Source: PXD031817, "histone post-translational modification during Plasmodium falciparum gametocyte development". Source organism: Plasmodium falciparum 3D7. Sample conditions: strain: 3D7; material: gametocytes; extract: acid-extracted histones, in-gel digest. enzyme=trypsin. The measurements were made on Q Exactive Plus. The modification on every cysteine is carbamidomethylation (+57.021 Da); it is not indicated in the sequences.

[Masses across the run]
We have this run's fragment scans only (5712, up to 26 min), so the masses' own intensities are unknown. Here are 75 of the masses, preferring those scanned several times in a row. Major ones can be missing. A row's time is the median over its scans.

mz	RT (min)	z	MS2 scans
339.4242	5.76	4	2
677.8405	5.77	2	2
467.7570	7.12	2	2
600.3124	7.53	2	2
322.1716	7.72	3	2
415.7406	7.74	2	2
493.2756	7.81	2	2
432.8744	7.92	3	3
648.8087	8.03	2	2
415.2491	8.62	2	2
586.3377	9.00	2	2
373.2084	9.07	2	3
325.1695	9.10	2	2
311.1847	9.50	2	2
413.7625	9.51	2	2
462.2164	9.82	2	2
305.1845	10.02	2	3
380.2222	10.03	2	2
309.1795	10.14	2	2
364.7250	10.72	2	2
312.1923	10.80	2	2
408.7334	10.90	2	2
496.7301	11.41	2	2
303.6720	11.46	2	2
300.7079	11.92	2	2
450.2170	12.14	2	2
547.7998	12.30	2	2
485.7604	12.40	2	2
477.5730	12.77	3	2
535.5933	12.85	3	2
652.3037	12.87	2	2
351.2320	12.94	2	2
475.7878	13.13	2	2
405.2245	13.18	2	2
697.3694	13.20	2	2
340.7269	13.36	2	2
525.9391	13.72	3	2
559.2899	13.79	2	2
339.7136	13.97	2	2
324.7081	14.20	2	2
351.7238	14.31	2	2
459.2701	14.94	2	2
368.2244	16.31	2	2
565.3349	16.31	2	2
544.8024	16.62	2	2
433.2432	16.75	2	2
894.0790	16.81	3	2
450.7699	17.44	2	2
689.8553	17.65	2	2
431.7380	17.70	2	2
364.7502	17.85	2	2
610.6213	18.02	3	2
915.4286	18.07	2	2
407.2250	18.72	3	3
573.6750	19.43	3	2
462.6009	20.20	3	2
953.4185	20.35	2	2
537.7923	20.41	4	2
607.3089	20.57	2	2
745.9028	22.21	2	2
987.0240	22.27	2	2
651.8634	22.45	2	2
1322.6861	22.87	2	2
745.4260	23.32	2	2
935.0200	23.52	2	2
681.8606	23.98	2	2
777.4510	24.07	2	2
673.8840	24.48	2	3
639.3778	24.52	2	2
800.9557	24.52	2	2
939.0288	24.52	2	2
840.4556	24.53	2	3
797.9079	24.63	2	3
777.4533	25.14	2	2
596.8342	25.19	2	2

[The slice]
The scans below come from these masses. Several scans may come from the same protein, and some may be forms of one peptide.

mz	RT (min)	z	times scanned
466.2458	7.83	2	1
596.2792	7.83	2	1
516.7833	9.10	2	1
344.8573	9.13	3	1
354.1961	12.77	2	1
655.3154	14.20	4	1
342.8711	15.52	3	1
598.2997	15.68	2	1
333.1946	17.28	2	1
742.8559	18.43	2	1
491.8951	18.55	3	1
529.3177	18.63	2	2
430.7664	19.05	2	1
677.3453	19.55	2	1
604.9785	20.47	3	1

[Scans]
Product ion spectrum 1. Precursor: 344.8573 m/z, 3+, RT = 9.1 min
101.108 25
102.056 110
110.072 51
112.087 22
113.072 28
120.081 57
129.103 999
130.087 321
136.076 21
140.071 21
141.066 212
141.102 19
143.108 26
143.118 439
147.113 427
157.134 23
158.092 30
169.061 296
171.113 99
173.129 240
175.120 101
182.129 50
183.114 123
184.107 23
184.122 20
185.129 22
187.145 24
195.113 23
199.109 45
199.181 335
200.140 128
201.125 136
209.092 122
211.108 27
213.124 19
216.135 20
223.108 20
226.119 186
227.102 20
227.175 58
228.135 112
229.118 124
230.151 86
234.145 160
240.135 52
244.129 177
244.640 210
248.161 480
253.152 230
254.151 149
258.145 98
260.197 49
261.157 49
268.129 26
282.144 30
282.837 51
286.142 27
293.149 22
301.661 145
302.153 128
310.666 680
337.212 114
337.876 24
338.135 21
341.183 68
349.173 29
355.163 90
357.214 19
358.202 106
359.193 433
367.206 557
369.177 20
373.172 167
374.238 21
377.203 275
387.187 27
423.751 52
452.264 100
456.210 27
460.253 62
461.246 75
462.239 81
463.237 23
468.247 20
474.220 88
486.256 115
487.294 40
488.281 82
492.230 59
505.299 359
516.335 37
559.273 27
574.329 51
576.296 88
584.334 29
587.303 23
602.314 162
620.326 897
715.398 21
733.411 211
Peptide call: EGLIDKETK
Certainty: very high
Ions assigned:
- 147.113: y1
- 248.161: y2
- 377.203: y3
- 505.299: y4
- 253.152: y4++
- 620.326: y5
- 310.666: y5++
- 733.411: y6
- 367.206: y6++
- 423.751: y7++
- 282.837: y7+++
- 452.264: y8++
- 129.103: y1-H2O
- 130.087: y1-NH3
- 230.151: y2-H2O
- 359.193: y3-H2O
- 487.294: y4-H2O
- 244.640: y4-NH3++
- 602.314: y5-H2O
- 301.661: y5-H2O++
- 302.153: y5-NH3++
- 715.398: y6-H2O
- 358.202: y6-H2O++
- 169.061: b2-H2O
- 282.144: b3-H2O
- 102.056: a1
- 143.118: int. GL-CO
- 171.113: int. GL
- 199.181: int. LI-CO
- 201.125: int. ID-CO
- 216.135: int. DK-CO
- 227.175: int. LI
- 229.118: int. ID
- 240.135: int. KE-H2O
- 244.129: int. DK
- 258.145: int. KE
- 355.163: int. DKE-H2O
- 357.214: int. IDK
- 373.172: int. DKE
- 474.220: int. DKET
- 486.256: int. IDKE
- 101.108: immonium K

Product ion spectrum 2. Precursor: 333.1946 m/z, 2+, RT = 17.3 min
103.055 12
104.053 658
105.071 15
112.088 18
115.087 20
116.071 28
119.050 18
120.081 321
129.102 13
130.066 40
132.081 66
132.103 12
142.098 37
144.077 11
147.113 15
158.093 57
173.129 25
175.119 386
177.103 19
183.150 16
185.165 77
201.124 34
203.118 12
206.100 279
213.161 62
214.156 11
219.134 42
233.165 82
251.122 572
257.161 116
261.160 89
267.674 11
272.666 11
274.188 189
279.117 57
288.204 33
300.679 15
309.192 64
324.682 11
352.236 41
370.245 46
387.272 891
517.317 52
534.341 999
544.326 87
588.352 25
Peptide call: no peptide assigned

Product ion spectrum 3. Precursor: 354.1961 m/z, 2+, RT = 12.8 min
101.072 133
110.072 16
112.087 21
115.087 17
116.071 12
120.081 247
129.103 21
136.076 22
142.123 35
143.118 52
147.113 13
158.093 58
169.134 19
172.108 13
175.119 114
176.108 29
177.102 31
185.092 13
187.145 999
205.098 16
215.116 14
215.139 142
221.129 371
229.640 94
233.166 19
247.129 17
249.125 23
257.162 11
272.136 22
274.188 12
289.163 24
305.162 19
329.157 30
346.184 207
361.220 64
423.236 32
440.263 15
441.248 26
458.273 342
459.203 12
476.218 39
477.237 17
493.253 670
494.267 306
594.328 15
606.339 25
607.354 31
Peptide call: TLFGGGR
Certainty: very high
Ions assigned:
- 175.119: y1
- 289.163: y3
- 346.184: y4
- 493.253: y5
- 247.129: y5++
- 606.339: y6
- 215.139: b2
- 158.093: y1-NH3
- 215.116: y2-NH3
- 272.136: y3-NH3
- 329.157: y4-NH3
- 187.145: a2
- 177.102: int. FG-CO
- 205.098: int. FG
- 112.087: immonium R-NH3
- 120.081: immonium F

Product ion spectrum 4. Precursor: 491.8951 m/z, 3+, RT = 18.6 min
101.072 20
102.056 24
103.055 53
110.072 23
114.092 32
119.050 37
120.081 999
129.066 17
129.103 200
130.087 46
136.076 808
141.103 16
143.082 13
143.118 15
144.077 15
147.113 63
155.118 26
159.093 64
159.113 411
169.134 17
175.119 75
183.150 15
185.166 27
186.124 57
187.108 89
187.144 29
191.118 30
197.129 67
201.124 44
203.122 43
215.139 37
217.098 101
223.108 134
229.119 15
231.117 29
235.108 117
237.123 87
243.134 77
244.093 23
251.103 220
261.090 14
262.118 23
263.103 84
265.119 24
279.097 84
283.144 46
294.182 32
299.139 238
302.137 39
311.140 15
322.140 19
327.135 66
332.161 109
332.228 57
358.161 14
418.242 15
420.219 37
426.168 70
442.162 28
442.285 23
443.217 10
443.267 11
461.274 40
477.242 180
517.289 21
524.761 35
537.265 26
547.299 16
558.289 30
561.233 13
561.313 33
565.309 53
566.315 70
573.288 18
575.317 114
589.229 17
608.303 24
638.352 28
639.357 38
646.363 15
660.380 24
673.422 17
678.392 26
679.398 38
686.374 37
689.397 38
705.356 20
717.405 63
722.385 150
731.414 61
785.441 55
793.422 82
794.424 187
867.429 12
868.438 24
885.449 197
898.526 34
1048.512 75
Peptide call: FDYYYFNEGKK
Certainty: very high
Ions assigned:
- 147.113: y1
- 332.228: y3
- 461.274: y4
- 575.317: y5
- 722.385: y6
- 885.449: y7
- 1048.512: y8
- 524.761: y8++
- 263.103: b2
- 426.168: b3
- 589.229: b4
- 129.103: y1-H2O
- 130.087: y1-NH3
- 443.267: y4-H2O
- 558.289: y5-NH3
- 705.356: y6-NH3
- 235.108: a2
- 561.233: a4
- 186.124: int. GK
- 244.093: int. NE
- 251.103: int. DY-CO
- 262.118: int. FN
- 279.097: int. DY
- 283.144: int. YF-CO
- 299.139: int. YY-CO
- 311.140: int. YF
- 327.135: int. YY
- 442.162: int. DYY
- 102.056: immonium E
- 120.081: immonium F
- 136.076: immonium Y
Likely co-fragmented peptide: SKIDEIVLVGGSTR, charge 3, m/z 491.95; its peaks: y1 175.119, y4 420.219, y5 477.242, b5 573.288, b6 686.374, y7 689.397, b7 785.441, b8 898.526

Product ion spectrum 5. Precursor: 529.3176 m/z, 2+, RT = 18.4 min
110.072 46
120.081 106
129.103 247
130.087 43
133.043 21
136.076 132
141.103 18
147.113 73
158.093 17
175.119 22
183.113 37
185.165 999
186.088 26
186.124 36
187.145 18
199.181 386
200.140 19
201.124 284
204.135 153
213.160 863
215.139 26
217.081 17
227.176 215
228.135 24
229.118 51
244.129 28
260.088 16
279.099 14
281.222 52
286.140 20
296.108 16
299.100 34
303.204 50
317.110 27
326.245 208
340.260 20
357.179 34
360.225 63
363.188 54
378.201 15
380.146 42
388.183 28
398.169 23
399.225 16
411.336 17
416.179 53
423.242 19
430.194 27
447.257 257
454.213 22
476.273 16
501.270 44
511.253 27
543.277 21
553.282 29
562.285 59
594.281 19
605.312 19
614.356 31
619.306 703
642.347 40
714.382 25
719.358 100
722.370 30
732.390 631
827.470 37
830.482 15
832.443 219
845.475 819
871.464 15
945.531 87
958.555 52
Peptide call: VIILGDSGVGK
Certainty: low
Ions assigned:
- 147.113: y1
- 204.135: y2
- 303.204: y3
- 360.225: y4
- 447.257: y5
- 562.285: y6
- 619.306: y7
- 732.390: y8
- 845.475: y9
- 423.242: y9++
- 958.555: y10
- 213.160: b2
- 326.245: b3
- 129.103: y1-H2O
- 130.087: y1-NH3
- 186.124: y2-H2O
- 714.382: y8-H2O
- 827.470: y9-H2O
- 185.165: a2
- 199.181: int. II-CO
- 227.176: int. II
- 244.129: int. SGV
- 260.088: int. GDS
- 286.140: int. LGD
- 317.110: int. GDSG
- 340.260: int. IIL
- 399.225: int. ILGD

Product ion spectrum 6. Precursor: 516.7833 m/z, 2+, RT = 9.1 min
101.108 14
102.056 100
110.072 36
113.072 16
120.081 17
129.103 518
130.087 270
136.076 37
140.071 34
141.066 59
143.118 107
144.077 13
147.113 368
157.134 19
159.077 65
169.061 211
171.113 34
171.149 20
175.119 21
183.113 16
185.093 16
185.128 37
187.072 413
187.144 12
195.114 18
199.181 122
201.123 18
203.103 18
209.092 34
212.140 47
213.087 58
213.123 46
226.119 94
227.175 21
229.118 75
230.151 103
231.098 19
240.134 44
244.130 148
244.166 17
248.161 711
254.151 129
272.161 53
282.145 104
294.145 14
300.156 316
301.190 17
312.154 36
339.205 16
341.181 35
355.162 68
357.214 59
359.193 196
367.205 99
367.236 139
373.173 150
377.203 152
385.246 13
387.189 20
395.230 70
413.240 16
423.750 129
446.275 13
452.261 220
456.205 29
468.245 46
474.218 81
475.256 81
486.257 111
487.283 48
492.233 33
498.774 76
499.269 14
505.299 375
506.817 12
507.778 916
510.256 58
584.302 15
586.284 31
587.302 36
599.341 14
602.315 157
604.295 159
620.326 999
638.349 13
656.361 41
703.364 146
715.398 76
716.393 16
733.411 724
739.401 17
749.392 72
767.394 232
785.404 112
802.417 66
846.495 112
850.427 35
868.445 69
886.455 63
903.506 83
The same neutral mass as scan 1, at another charge and at about the same time. Recurring here: scan 1's y2, y3, y4, y5, y6, y6++, y7++ and y8++.
Peptide call: EGLIDKETK
Certainty: very high
Ions assigned:
- 147.113: y1
- 248.161: y2
- 377.203: y3
- 505.299: y4
- 620.326: y5
- 733.411: y6
- 367.205: y6++
- 846.495: y7
- 423.750: y7++
- 452.261: y8++
- 187.072: b2
- 300.156: b3
- 413.240: b4
- 656.361: b6
- 785.404: b7
- 886.455: b8
- 129.103: y1-H2O
- 130.087: y1-NH3
- 230.151: y2-H2O
- 359.193: y3-H2O
- 487.283: y4-H2O
- 602.315: y5-H2O
- 715.398: y6-H2O
- 169.061: b2-H2O
- 282.145: b3-H2O
- 395.230: b4-H2O
- 510.256: b5-H2O
- 638.349: b6-H2O
- 767.394: b7-H2O
- 868.445: b8-H2O
- 102.056: a1
- 159.077: a2
- 272.161: a3
- 385.246: a4
- 507.778: prec-H2O++
- 143.118: int. GL-CO
- 171.113: int. GL
- 199.181: int. LI-CO
- 201.123: int. ID-CO
- 203.103: int. ET-CO
- 213.087: int. ET-H2O
- 227.175: int. LI
- 229.118: int. ID
- 231.098: int. ET
- 244.130: int. DK
- 355.162: int. DKE-H2O
- 357.214: int. IDK
- 373.173: int. DKE
- 474.218: int. DKET
- 486.257: int. IDKE
- 101.108: immonium K

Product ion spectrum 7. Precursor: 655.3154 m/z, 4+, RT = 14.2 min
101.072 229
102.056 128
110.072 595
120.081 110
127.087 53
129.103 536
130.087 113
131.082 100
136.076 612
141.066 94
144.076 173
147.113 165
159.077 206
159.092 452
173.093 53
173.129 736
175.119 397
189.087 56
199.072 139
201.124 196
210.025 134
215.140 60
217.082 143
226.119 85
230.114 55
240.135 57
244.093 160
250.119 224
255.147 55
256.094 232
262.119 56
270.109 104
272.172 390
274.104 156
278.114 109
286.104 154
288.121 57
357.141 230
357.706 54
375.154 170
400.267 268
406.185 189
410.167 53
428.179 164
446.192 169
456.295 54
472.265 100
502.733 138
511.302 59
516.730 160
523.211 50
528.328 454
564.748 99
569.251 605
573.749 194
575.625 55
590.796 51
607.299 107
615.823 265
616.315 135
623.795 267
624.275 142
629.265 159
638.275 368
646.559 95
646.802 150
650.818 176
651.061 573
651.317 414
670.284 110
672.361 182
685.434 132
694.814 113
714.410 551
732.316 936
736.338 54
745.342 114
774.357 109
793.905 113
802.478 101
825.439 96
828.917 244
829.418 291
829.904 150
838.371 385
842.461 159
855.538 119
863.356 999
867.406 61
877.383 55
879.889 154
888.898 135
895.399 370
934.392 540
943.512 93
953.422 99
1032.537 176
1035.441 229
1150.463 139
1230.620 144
Peptide call: EEGRPYYHNEITGETQWQKPR
Certainty: very high
Ions assigned:
- 175.119: y1
- 272.172: y2
- 400.267: y3
- 528.328: y4
- 714.410: y5
- 357.706: y5++
- 842.461: y6
- 943.512: y7
- 472.265: y7++
- 1230.620: y10
- 615.823: y10++
- 672.361: y11++
- 793.905: y13++
- 590.796: y19++++
- 895.399: b7
- 516.730: b8++
- 573.749: b9++
- 638.275: b10++
- 694.814: b11++
- 745.342: b12++
- 838.371: b14++
- 888.898: b15++
- 255.147: y2-NH3
- 511.302: y4-NH3
- 825.439: y6-NH3
- 607.299: y10-NH3++
- 877.383: b7-H2O
- 564.748: b9-H2O++
- 629.265: b10-H2O++
- 736.338: b12-H2O++
- 879.889: b15-H2O++
- 102.056: a1
- 288.121: a3
- 867.406: a7
- 650.818: prec-H2O++++
- 651.061: prec-NH3++++
- 131.082: int. TG-CO
- 141.066: int. TG-H2O
- 159.077: int. TG
- 215.140: int. IT
- 230.114: int. TQ
- 244.093: int. NE
- 101.072: immonium Q
- 110.072: immonium H
- 136.076: immonium Y
- 159.092: immonium W
- 651.317: prec-NH3++++ M+1

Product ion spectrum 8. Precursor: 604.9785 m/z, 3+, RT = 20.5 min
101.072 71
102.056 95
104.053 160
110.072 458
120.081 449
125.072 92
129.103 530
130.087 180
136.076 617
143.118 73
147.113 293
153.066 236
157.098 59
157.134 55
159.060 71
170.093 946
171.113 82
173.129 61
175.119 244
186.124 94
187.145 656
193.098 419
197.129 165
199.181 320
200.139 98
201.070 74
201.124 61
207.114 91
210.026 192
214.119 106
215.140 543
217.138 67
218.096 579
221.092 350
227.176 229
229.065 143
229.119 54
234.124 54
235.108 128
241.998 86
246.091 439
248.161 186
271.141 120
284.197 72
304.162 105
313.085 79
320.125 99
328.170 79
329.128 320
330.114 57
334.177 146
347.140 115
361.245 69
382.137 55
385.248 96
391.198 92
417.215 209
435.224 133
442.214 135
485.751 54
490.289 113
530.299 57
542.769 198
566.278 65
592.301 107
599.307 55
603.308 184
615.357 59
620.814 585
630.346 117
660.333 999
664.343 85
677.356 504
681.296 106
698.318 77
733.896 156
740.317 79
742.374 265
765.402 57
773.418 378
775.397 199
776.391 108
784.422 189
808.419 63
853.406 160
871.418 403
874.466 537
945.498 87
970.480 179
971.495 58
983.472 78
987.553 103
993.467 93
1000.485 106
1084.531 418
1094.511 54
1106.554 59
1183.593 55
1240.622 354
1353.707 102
Peptide call: NMTLIGVNVEHDELTK
Certainty: very high
Ions assigned:
- 147.113: y1
- 248.161: y2
- 361.245: y3
- 490.289: y4
- 742.374: y6
- 871.418: y7
- 970.480: y8
- 485.751: y8++
- 1084.531: y9
- 542.769: y9++
- 1183.593: y10
- 592.301: y10++
- 1240.622: y11
- 620.814: y11++
- 1353.707: y12
- 677.356: y12++
- 733.896: y13++
- 784.422: y14++
- 246.091: b2
- 347.140: b3
- 129.103: y1-H2O
- 130.087: y1-NH3
- 853.406: y7-H2O
- 229.065: b2-NH3
- 329.128: b3-H2O
- 330.114: b3-NH3
- 442.214: b4-H2O
- 218.096: a2
- 599.307: prec-NH3+++
- 271.141: int. GVN
- 284.197: int. LIG
- 382.137: int. EHD
- 385.248: int. TLIG
- 102.056: immonium E
- 104.053: immonium M
- 110.072: immonium H

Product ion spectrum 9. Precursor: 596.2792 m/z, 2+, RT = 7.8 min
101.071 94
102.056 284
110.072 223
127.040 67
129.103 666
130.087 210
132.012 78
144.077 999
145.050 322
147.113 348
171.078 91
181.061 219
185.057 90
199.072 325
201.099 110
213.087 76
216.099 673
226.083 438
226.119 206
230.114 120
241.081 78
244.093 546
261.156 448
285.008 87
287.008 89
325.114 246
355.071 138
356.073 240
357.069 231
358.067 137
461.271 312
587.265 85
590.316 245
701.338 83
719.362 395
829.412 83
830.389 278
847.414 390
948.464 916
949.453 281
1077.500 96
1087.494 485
Peptide call: NETQEESLNK
Certainty: very high
Ions assigned:
- 147.113: y1
- 261.156: y2
- 461.271: y4
- 590.316: y5
- 719.362: y6
- 847.414: y7
- 948.464: y8
- 1077.500: y9
- 244.093: b2
- 129.103: y1-H2O
- 130.087: y1-NH3
- 829.412: y7-H2O
- 830.389: y7-NH3
- 226.083: b2-H2O
- 216.099: a2
- 230.114: int. TQ
- 101.071: immonium Q
- 102.056: immonium E

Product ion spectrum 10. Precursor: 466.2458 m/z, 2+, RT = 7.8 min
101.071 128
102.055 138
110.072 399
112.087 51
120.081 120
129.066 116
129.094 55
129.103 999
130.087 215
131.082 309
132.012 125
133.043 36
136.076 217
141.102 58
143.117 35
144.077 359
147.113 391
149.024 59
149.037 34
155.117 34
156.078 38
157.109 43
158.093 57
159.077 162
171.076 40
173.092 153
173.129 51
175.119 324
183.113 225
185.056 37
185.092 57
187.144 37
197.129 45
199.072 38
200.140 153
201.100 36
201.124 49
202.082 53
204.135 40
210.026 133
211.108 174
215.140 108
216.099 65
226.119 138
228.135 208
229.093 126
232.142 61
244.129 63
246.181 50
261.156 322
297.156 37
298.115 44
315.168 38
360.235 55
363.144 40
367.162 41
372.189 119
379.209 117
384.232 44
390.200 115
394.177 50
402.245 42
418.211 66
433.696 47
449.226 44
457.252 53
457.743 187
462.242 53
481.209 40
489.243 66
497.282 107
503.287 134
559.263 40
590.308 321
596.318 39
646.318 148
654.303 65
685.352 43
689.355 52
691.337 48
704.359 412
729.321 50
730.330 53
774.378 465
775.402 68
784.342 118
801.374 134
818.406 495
Peptide call: INNSLENK
Certainty: very high
Ions assigned:
- 147.113: y1
- 261.156: y2
- 390.200: y3
- 503.287: y4
- 704.359: y6
- 818.406: y7
- 228.135: b2
- 129.103: y1-H2O
- 130.087: y1-NH3
- 244.129: y2-NH3
- 372.189: y3-H2O
- 801.374: y7-NH3
- 211.108: b2-NH3
- 200.140: a2
- 297.156: int. NSL-H2O
- 315.168: int. NSL
- 102.055: immonium E

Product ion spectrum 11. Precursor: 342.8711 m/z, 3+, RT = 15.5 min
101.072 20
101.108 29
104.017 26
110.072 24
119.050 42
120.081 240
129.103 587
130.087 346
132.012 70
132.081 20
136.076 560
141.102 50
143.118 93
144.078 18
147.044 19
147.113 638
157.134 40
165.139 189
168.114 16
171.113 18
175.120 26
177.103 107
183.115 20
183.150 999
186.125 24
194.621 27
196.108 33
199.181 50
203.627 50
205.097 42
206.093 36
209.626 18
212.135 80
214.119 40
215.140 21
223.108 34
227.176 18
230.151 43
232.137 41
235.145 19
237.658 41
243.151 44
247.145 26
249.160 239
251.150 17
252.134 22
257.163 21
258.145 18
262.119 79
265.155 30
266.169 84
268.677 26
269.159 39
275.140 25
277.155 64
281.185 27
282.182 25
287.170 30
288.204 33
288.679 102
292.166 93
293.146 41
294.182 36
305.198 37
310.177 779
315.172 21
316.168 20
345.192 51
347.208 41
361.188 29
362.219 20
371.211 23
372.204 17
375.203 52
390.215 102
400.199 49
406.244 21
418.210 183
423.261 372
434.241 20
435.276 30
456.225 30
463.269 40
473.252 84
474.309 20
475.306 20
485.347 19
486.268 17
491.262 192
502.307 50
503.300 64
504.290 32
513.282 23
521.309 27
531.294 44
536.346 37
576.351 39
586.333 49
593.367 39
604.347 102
Peptide call: TKGFGLIYK
Certainty: very high
Ions assigned:
- 147.113: y1
- 310.177: y2
- 423.261: y3
- 212.135: y3++
- 536.346: y4
- 268.677: y4++
- 593.367: y5
- 230.151: b2
- 287.170: b3
- 434.241: b4
- 491.262: b5
- 604.347: b6
- 129.103: y1-H2O
- 130.087: y1-NH3
- 292.166: y2-H2O
- 269.159: b3-H2O
- 473.252: b5-H2O
- 586.333: b6-H2O
- 406.244: a4
- 463.269: a5
- 576.351: a6
- 143.118: int. GL-CO
- 171.113: int. GL
- 177.103: int. GF-CO
- 186.125: int. KG
- 199.181: int. LI-CO
- 205.097: int. GF
- 227.176: int. LI
- 249.160: int. IY-CO
- 262.119: int. GFG
- 277.155: int. IY
- 375.203: int. GFGL
- 390.215: int. KGFG
- 101.108: immonium K
- 120.081: immonium F
- 136.076: immonium Y

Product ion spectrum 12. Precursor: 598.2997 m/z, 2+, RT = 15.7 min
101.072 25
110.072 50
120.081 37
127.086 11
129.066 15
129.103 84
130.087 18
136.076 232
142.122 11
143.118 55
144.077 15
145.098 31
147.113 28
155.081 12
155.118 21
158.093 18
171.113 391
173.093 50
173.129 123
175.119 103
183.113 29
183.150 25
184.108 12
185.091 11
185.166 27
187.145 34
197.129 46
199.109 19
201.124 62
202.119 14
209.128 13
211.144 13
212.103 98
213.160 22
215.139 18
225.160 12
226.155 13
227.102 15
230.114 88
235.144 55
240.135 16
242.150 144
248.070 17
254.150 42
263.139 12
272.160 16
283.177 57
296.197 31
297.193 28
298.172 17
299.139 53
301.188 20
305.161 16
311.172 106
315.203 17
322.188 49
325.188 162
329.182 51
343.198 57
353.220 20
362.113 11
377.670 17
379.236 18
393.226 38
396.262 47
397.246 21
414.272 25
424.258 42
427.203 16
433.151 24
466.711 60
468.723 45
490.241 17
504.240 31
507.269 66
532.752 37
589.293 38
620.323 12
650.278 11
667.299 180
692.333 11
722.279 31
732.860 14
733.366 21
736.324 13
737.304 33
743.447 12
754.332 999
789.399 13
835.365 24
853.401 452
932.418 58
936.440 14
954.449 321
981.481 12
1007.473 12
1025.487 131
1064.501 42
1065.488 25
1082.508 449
Peptide call: IGATVSCNAFR
Certainty: very high
Ions assigned:
- 175.119: y1
- 322.188: y2
- 393.226: y3
- 507.269: y4
- 667.299: y5
- 754.332: y6
- 377.670: y6++
- 853.401: y7
- 427.203: y7++
- 954.449: y8
- 1025.487: y9
- 1082.508: y10
- 171.113: b2
- 242.150: b3
- 343.198: b4
- 158.093: y1-NH3
- 305.161: y2-NH3
- 490.241: y4-NH3
- 650.278: y5-NH3
- 736.324: y6-H2O
- 737.304: y6-NH3
- 936.440: y8-H2O
- 468.723: y8-H2O++
- 1007.473: y9-H2O
- 504.240: y9-H2O++
- 1064.501: y10-H2O
- 1065.488: y10-NH3
- 532.752: y10-H2O++
- 325.188: b4-H2O
- 424.258: b5-H2O
- 143.118: a2
- 315.203: a4
- 589.293: prec-H2O++
- 101.072: int. GA-CO
- 129.066: int. GA
- 145.098: int. AT-CO
- 155.081: int. AT-H2O
- 173.093: int. AT
- 173.129: int. TV-CO
- 183.113: int. TV-H2O
- 201.124: int. TV
- 212.103: int. GAT-H2O
- 230.114: int. GAT
- 248.070: int. SC
- 254.150: int. ATV-H2O
- 272.160: int. ATV
- 329.182: int. GATV
- 362.113: int. SCN
- 433.151: int. SCNA
- 120.081: immonium F

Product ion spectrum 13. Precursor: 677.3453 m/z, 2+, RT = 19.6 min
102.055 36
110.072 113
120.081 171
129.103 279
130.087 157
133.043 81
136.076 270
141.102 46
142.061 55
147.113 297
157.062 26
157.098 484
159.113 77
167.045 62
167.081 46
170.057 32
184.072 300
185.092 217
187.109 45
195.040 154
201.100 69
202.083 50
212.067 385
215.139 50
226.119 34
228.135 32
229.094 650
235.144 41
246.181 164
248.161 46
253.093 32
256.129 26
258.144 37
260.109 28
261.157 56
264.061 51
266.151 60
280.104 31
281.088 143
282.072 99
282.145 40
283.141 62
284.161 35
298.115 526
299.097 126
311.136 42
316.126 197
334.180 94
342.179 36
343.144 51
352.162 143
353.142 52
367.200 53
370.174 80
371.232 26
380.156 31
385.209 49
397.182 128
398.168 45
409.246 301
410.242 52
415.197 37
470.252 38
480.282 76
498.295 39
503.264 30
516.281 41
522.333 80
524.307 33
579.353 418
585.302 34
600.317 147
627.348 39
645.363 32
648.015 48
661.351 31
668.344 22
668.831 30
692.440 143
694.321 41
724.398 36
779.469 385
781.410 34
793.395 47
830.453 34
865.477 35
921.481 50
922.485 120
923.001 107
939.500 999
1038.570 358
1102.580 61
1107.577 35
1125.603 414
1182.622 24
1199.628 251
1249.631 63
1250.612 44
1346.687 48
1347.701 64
Peptide call: NNSVCSIGLYVK
Certainty: very high
Ions assigned:
- 147.113: y1
- 246.181: y2
- 409.246: y3
- 522.333: y4
- 579.353: y5
- 692.440: y6
- 779.469: y7
- 939.500: y8
- 470.252: y8++
- 1038.570: y9
- 1125.603: y10
- 229.094: b2
- 316.126: b3
- 415.197: b4
- 129.103: y1-H2O
- 130.087: y1-NH3
- 921.481: y8-H2O
- 212.067: b2-NH3
- 298.115: b3-H2O
- 299.097: b3-NH3
- 397.182: b4-H2O
- 398.168: b4-NH3
- 201.100: a2
- 668.344: prec-H2O++
- 668.831: prec-NH3++
- 159.113: int. SV-CO
- 184.072: int. NS-H2O
- 187.109: int. SV
- 202.083: int. NS
- 258.144: int. SIG
- 260.109: int. VC
- 334.180: int. GLY
- 371.232: int. SIGL
- 133.043: immonium C(cam)
- 136.076: immonium Y

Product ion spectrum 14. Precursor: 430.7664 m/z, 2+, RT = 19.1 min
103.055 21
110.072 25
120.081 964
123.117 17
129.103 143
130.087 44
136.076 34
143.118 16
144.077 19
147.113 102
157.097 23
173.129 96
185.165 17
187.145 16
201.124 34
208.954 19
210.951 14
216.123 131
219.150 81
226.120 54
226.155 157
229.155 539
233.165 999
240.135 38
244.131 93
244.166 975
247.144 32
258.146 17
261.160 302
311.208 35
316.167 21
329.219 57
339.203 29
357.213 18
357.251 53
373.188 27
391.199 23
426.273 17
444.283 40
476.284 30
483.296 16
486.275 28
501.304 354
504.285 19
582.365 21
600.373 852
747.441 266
Peptide call: LFVGSLPK
Certainty: very high
Ions assigned:
- 147.113: y1
- 244.166: y2
- 357.251: y3
- 444.283: y4
- 501.304: y5
- 600.373: y6
- 747.441: y7
- 261.160: b2
- 504.285: b5
- 129.103: y1-H2O
- 130.087: y1-NH3
- 226.155: y2-H2O
- 426.273: y4-H2O
- 483.296: y5-H2O
- 582.365: y6-H2O
- 486.275: b5-H2O
- 233.165: a2
- 157.097: int. VG
- 173.129: int. SL-CO
- 201.124: int. SL
- 219.150: int. FV-CO
- 226.120: int. VGS-H2O
- 240.135: int. GSL-H2O
- 244.131: int. VGS
- 247.144: int. FV
- 258.146: int. GSL
- 357.213: int. VGSL
- 391.199: int. FVGS
- 120.081: immonium F

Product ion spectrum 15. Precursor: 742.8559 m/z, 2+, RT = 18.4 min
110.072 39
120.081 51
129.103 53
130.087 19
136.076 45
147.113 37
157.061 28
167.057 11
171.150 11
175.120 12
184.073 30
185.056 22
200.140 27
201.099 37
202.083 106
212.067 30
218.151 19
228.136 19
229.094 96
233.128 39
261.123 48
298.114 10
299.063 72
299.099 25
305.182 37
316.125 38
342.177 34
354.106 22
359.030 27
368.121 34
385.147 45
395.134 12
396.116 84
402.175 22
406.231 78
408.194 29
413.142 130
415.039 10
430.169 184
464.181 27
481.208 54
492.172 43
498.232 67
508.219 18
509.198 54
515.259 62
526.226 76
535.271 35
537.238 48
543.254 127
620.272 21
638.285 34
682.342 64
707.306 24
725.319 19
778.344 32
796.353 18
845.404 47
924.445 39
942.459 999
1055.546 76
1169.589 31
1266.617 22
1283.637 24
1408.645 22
Peptide call: SNNNIPYFETSAK
Certainty: very high
Ions assigned:
- 147.113: y1
- 218.151: y2
- 305.182: y3
- 406.231: y4
- 535.271: y5
- 682.342: y6
- 845.404: y7
- 942.459: y8
- 1055.546: y9
- 1169.589: y10
- 1283.637: y11
- 202.083: b2
- 316.125: b3
- 430.169: b4
- 543.254: b5
- 129.103: y1-H2O
- 130.087: y1-NH3
- 200.140: y2-H2O
- 924.445: y8-H2O
- 184.073: b2-H2O
- 185.056: b2-NH3
- 298.114: b3-H2O
- 299.099: b3-NH3
- 413.142: b4-NH3
- 526.226: b5-NH3
- 402.175: a4
- 515.259: a5
- 201.099: int. NN-CO
- 228.136: int. NI
- 229.094: int. NN
- 233.128: int. PY-CO
- 261.123: int. PY
- 342.177: int. NNI
- 408.194: int. PYF
- 537.238: int. PYFE
- 638.285: int. PYFET
- 725.319: int. PYFETS
- 120.081: immonium F
- 136.076: immonium Y

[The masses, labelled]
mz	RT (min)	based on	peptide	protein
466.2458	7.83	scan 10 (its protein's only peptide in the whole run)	INNSLENK	Cilia- and flagella-associated protein 52 (A0A5K1K923) (rests on one peptide)
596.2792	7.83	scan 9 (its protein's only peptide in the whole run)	NETQEESLNK	Uncharacterized protein (Q8IHN2) (rests on one peptide)
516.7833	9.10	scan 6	EGLIDKETK	40S ribosomal protein S24 (Q8I3R6)
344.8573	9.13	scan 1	EGLIDKETK	40S ribosomal protein S24 (Q8I3R6)
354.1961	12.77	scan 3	TLFGGGR	40S ribosomal protein S24 (Q8I3R6)
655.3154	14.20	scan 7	EEGRPYYHNEITGETQWQKPR	CUGBP Elav-like family member 2, putative (Q8ILZ7)
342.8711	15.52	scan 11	TKGFGLIYK	40S ribosomal protein S24 (Q8I3R6)
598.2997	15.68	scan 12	IGATVSCNAFR	Mitochondrial-processing peptidase subunit alpha, putative (Q8I3N3)
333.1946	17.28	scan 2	not assigned	-
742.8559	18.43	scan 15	SNNNIPYFETSAK	Ras-related protein RAB7 (C0H516)
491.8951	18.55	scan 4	FDYYYFNEGKK	Mitochondrial-processing peptidase subunit alpha, putative (Q8I3N3)
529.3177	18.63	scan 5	VIILGDSGVGK (only a guess)	Ras-related protein RAB7 (C0H516), if the peptide is right
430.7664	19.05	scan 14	LFVGSLPK	CUGBP Elav-like family member 2, putative (Q8ILZ7)
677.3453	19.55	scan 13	NNSVCSIGLYVK	Mitochondrial-processing peptidase subunit alpha, putative (Q8I3N3)
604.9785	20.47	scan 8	NMTLIGVNVEHDELTK	Mitochondrial-processing peptidase subunit alpha, putative (Q8I3N3)

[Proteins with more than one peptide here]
- Scans 1, 3, 6 and 11: 3 peptides of 40S ribosomal protein S24 (PF3D7_0519400, Q8I3R6). These scans cover residues 63-78 and 95-103 of its 133 residues.
- Scans 4, 8, 12 and 13: 4 peptides of Mitochondrial-processing peptidase subunit alpha, putative (PF3D7_0523100, Q8I3N3). These scans cover residues 63-73, 118-129, 173-183 and 285-300 of its 534 residues.
- Scans 7 and 14: 2 peptides of CUGBP Elav-like family member 2, putative (PF3D7_1409800, Q8ILZ7). These scans cover residues 154-161 and 364-384 of its 514 residues.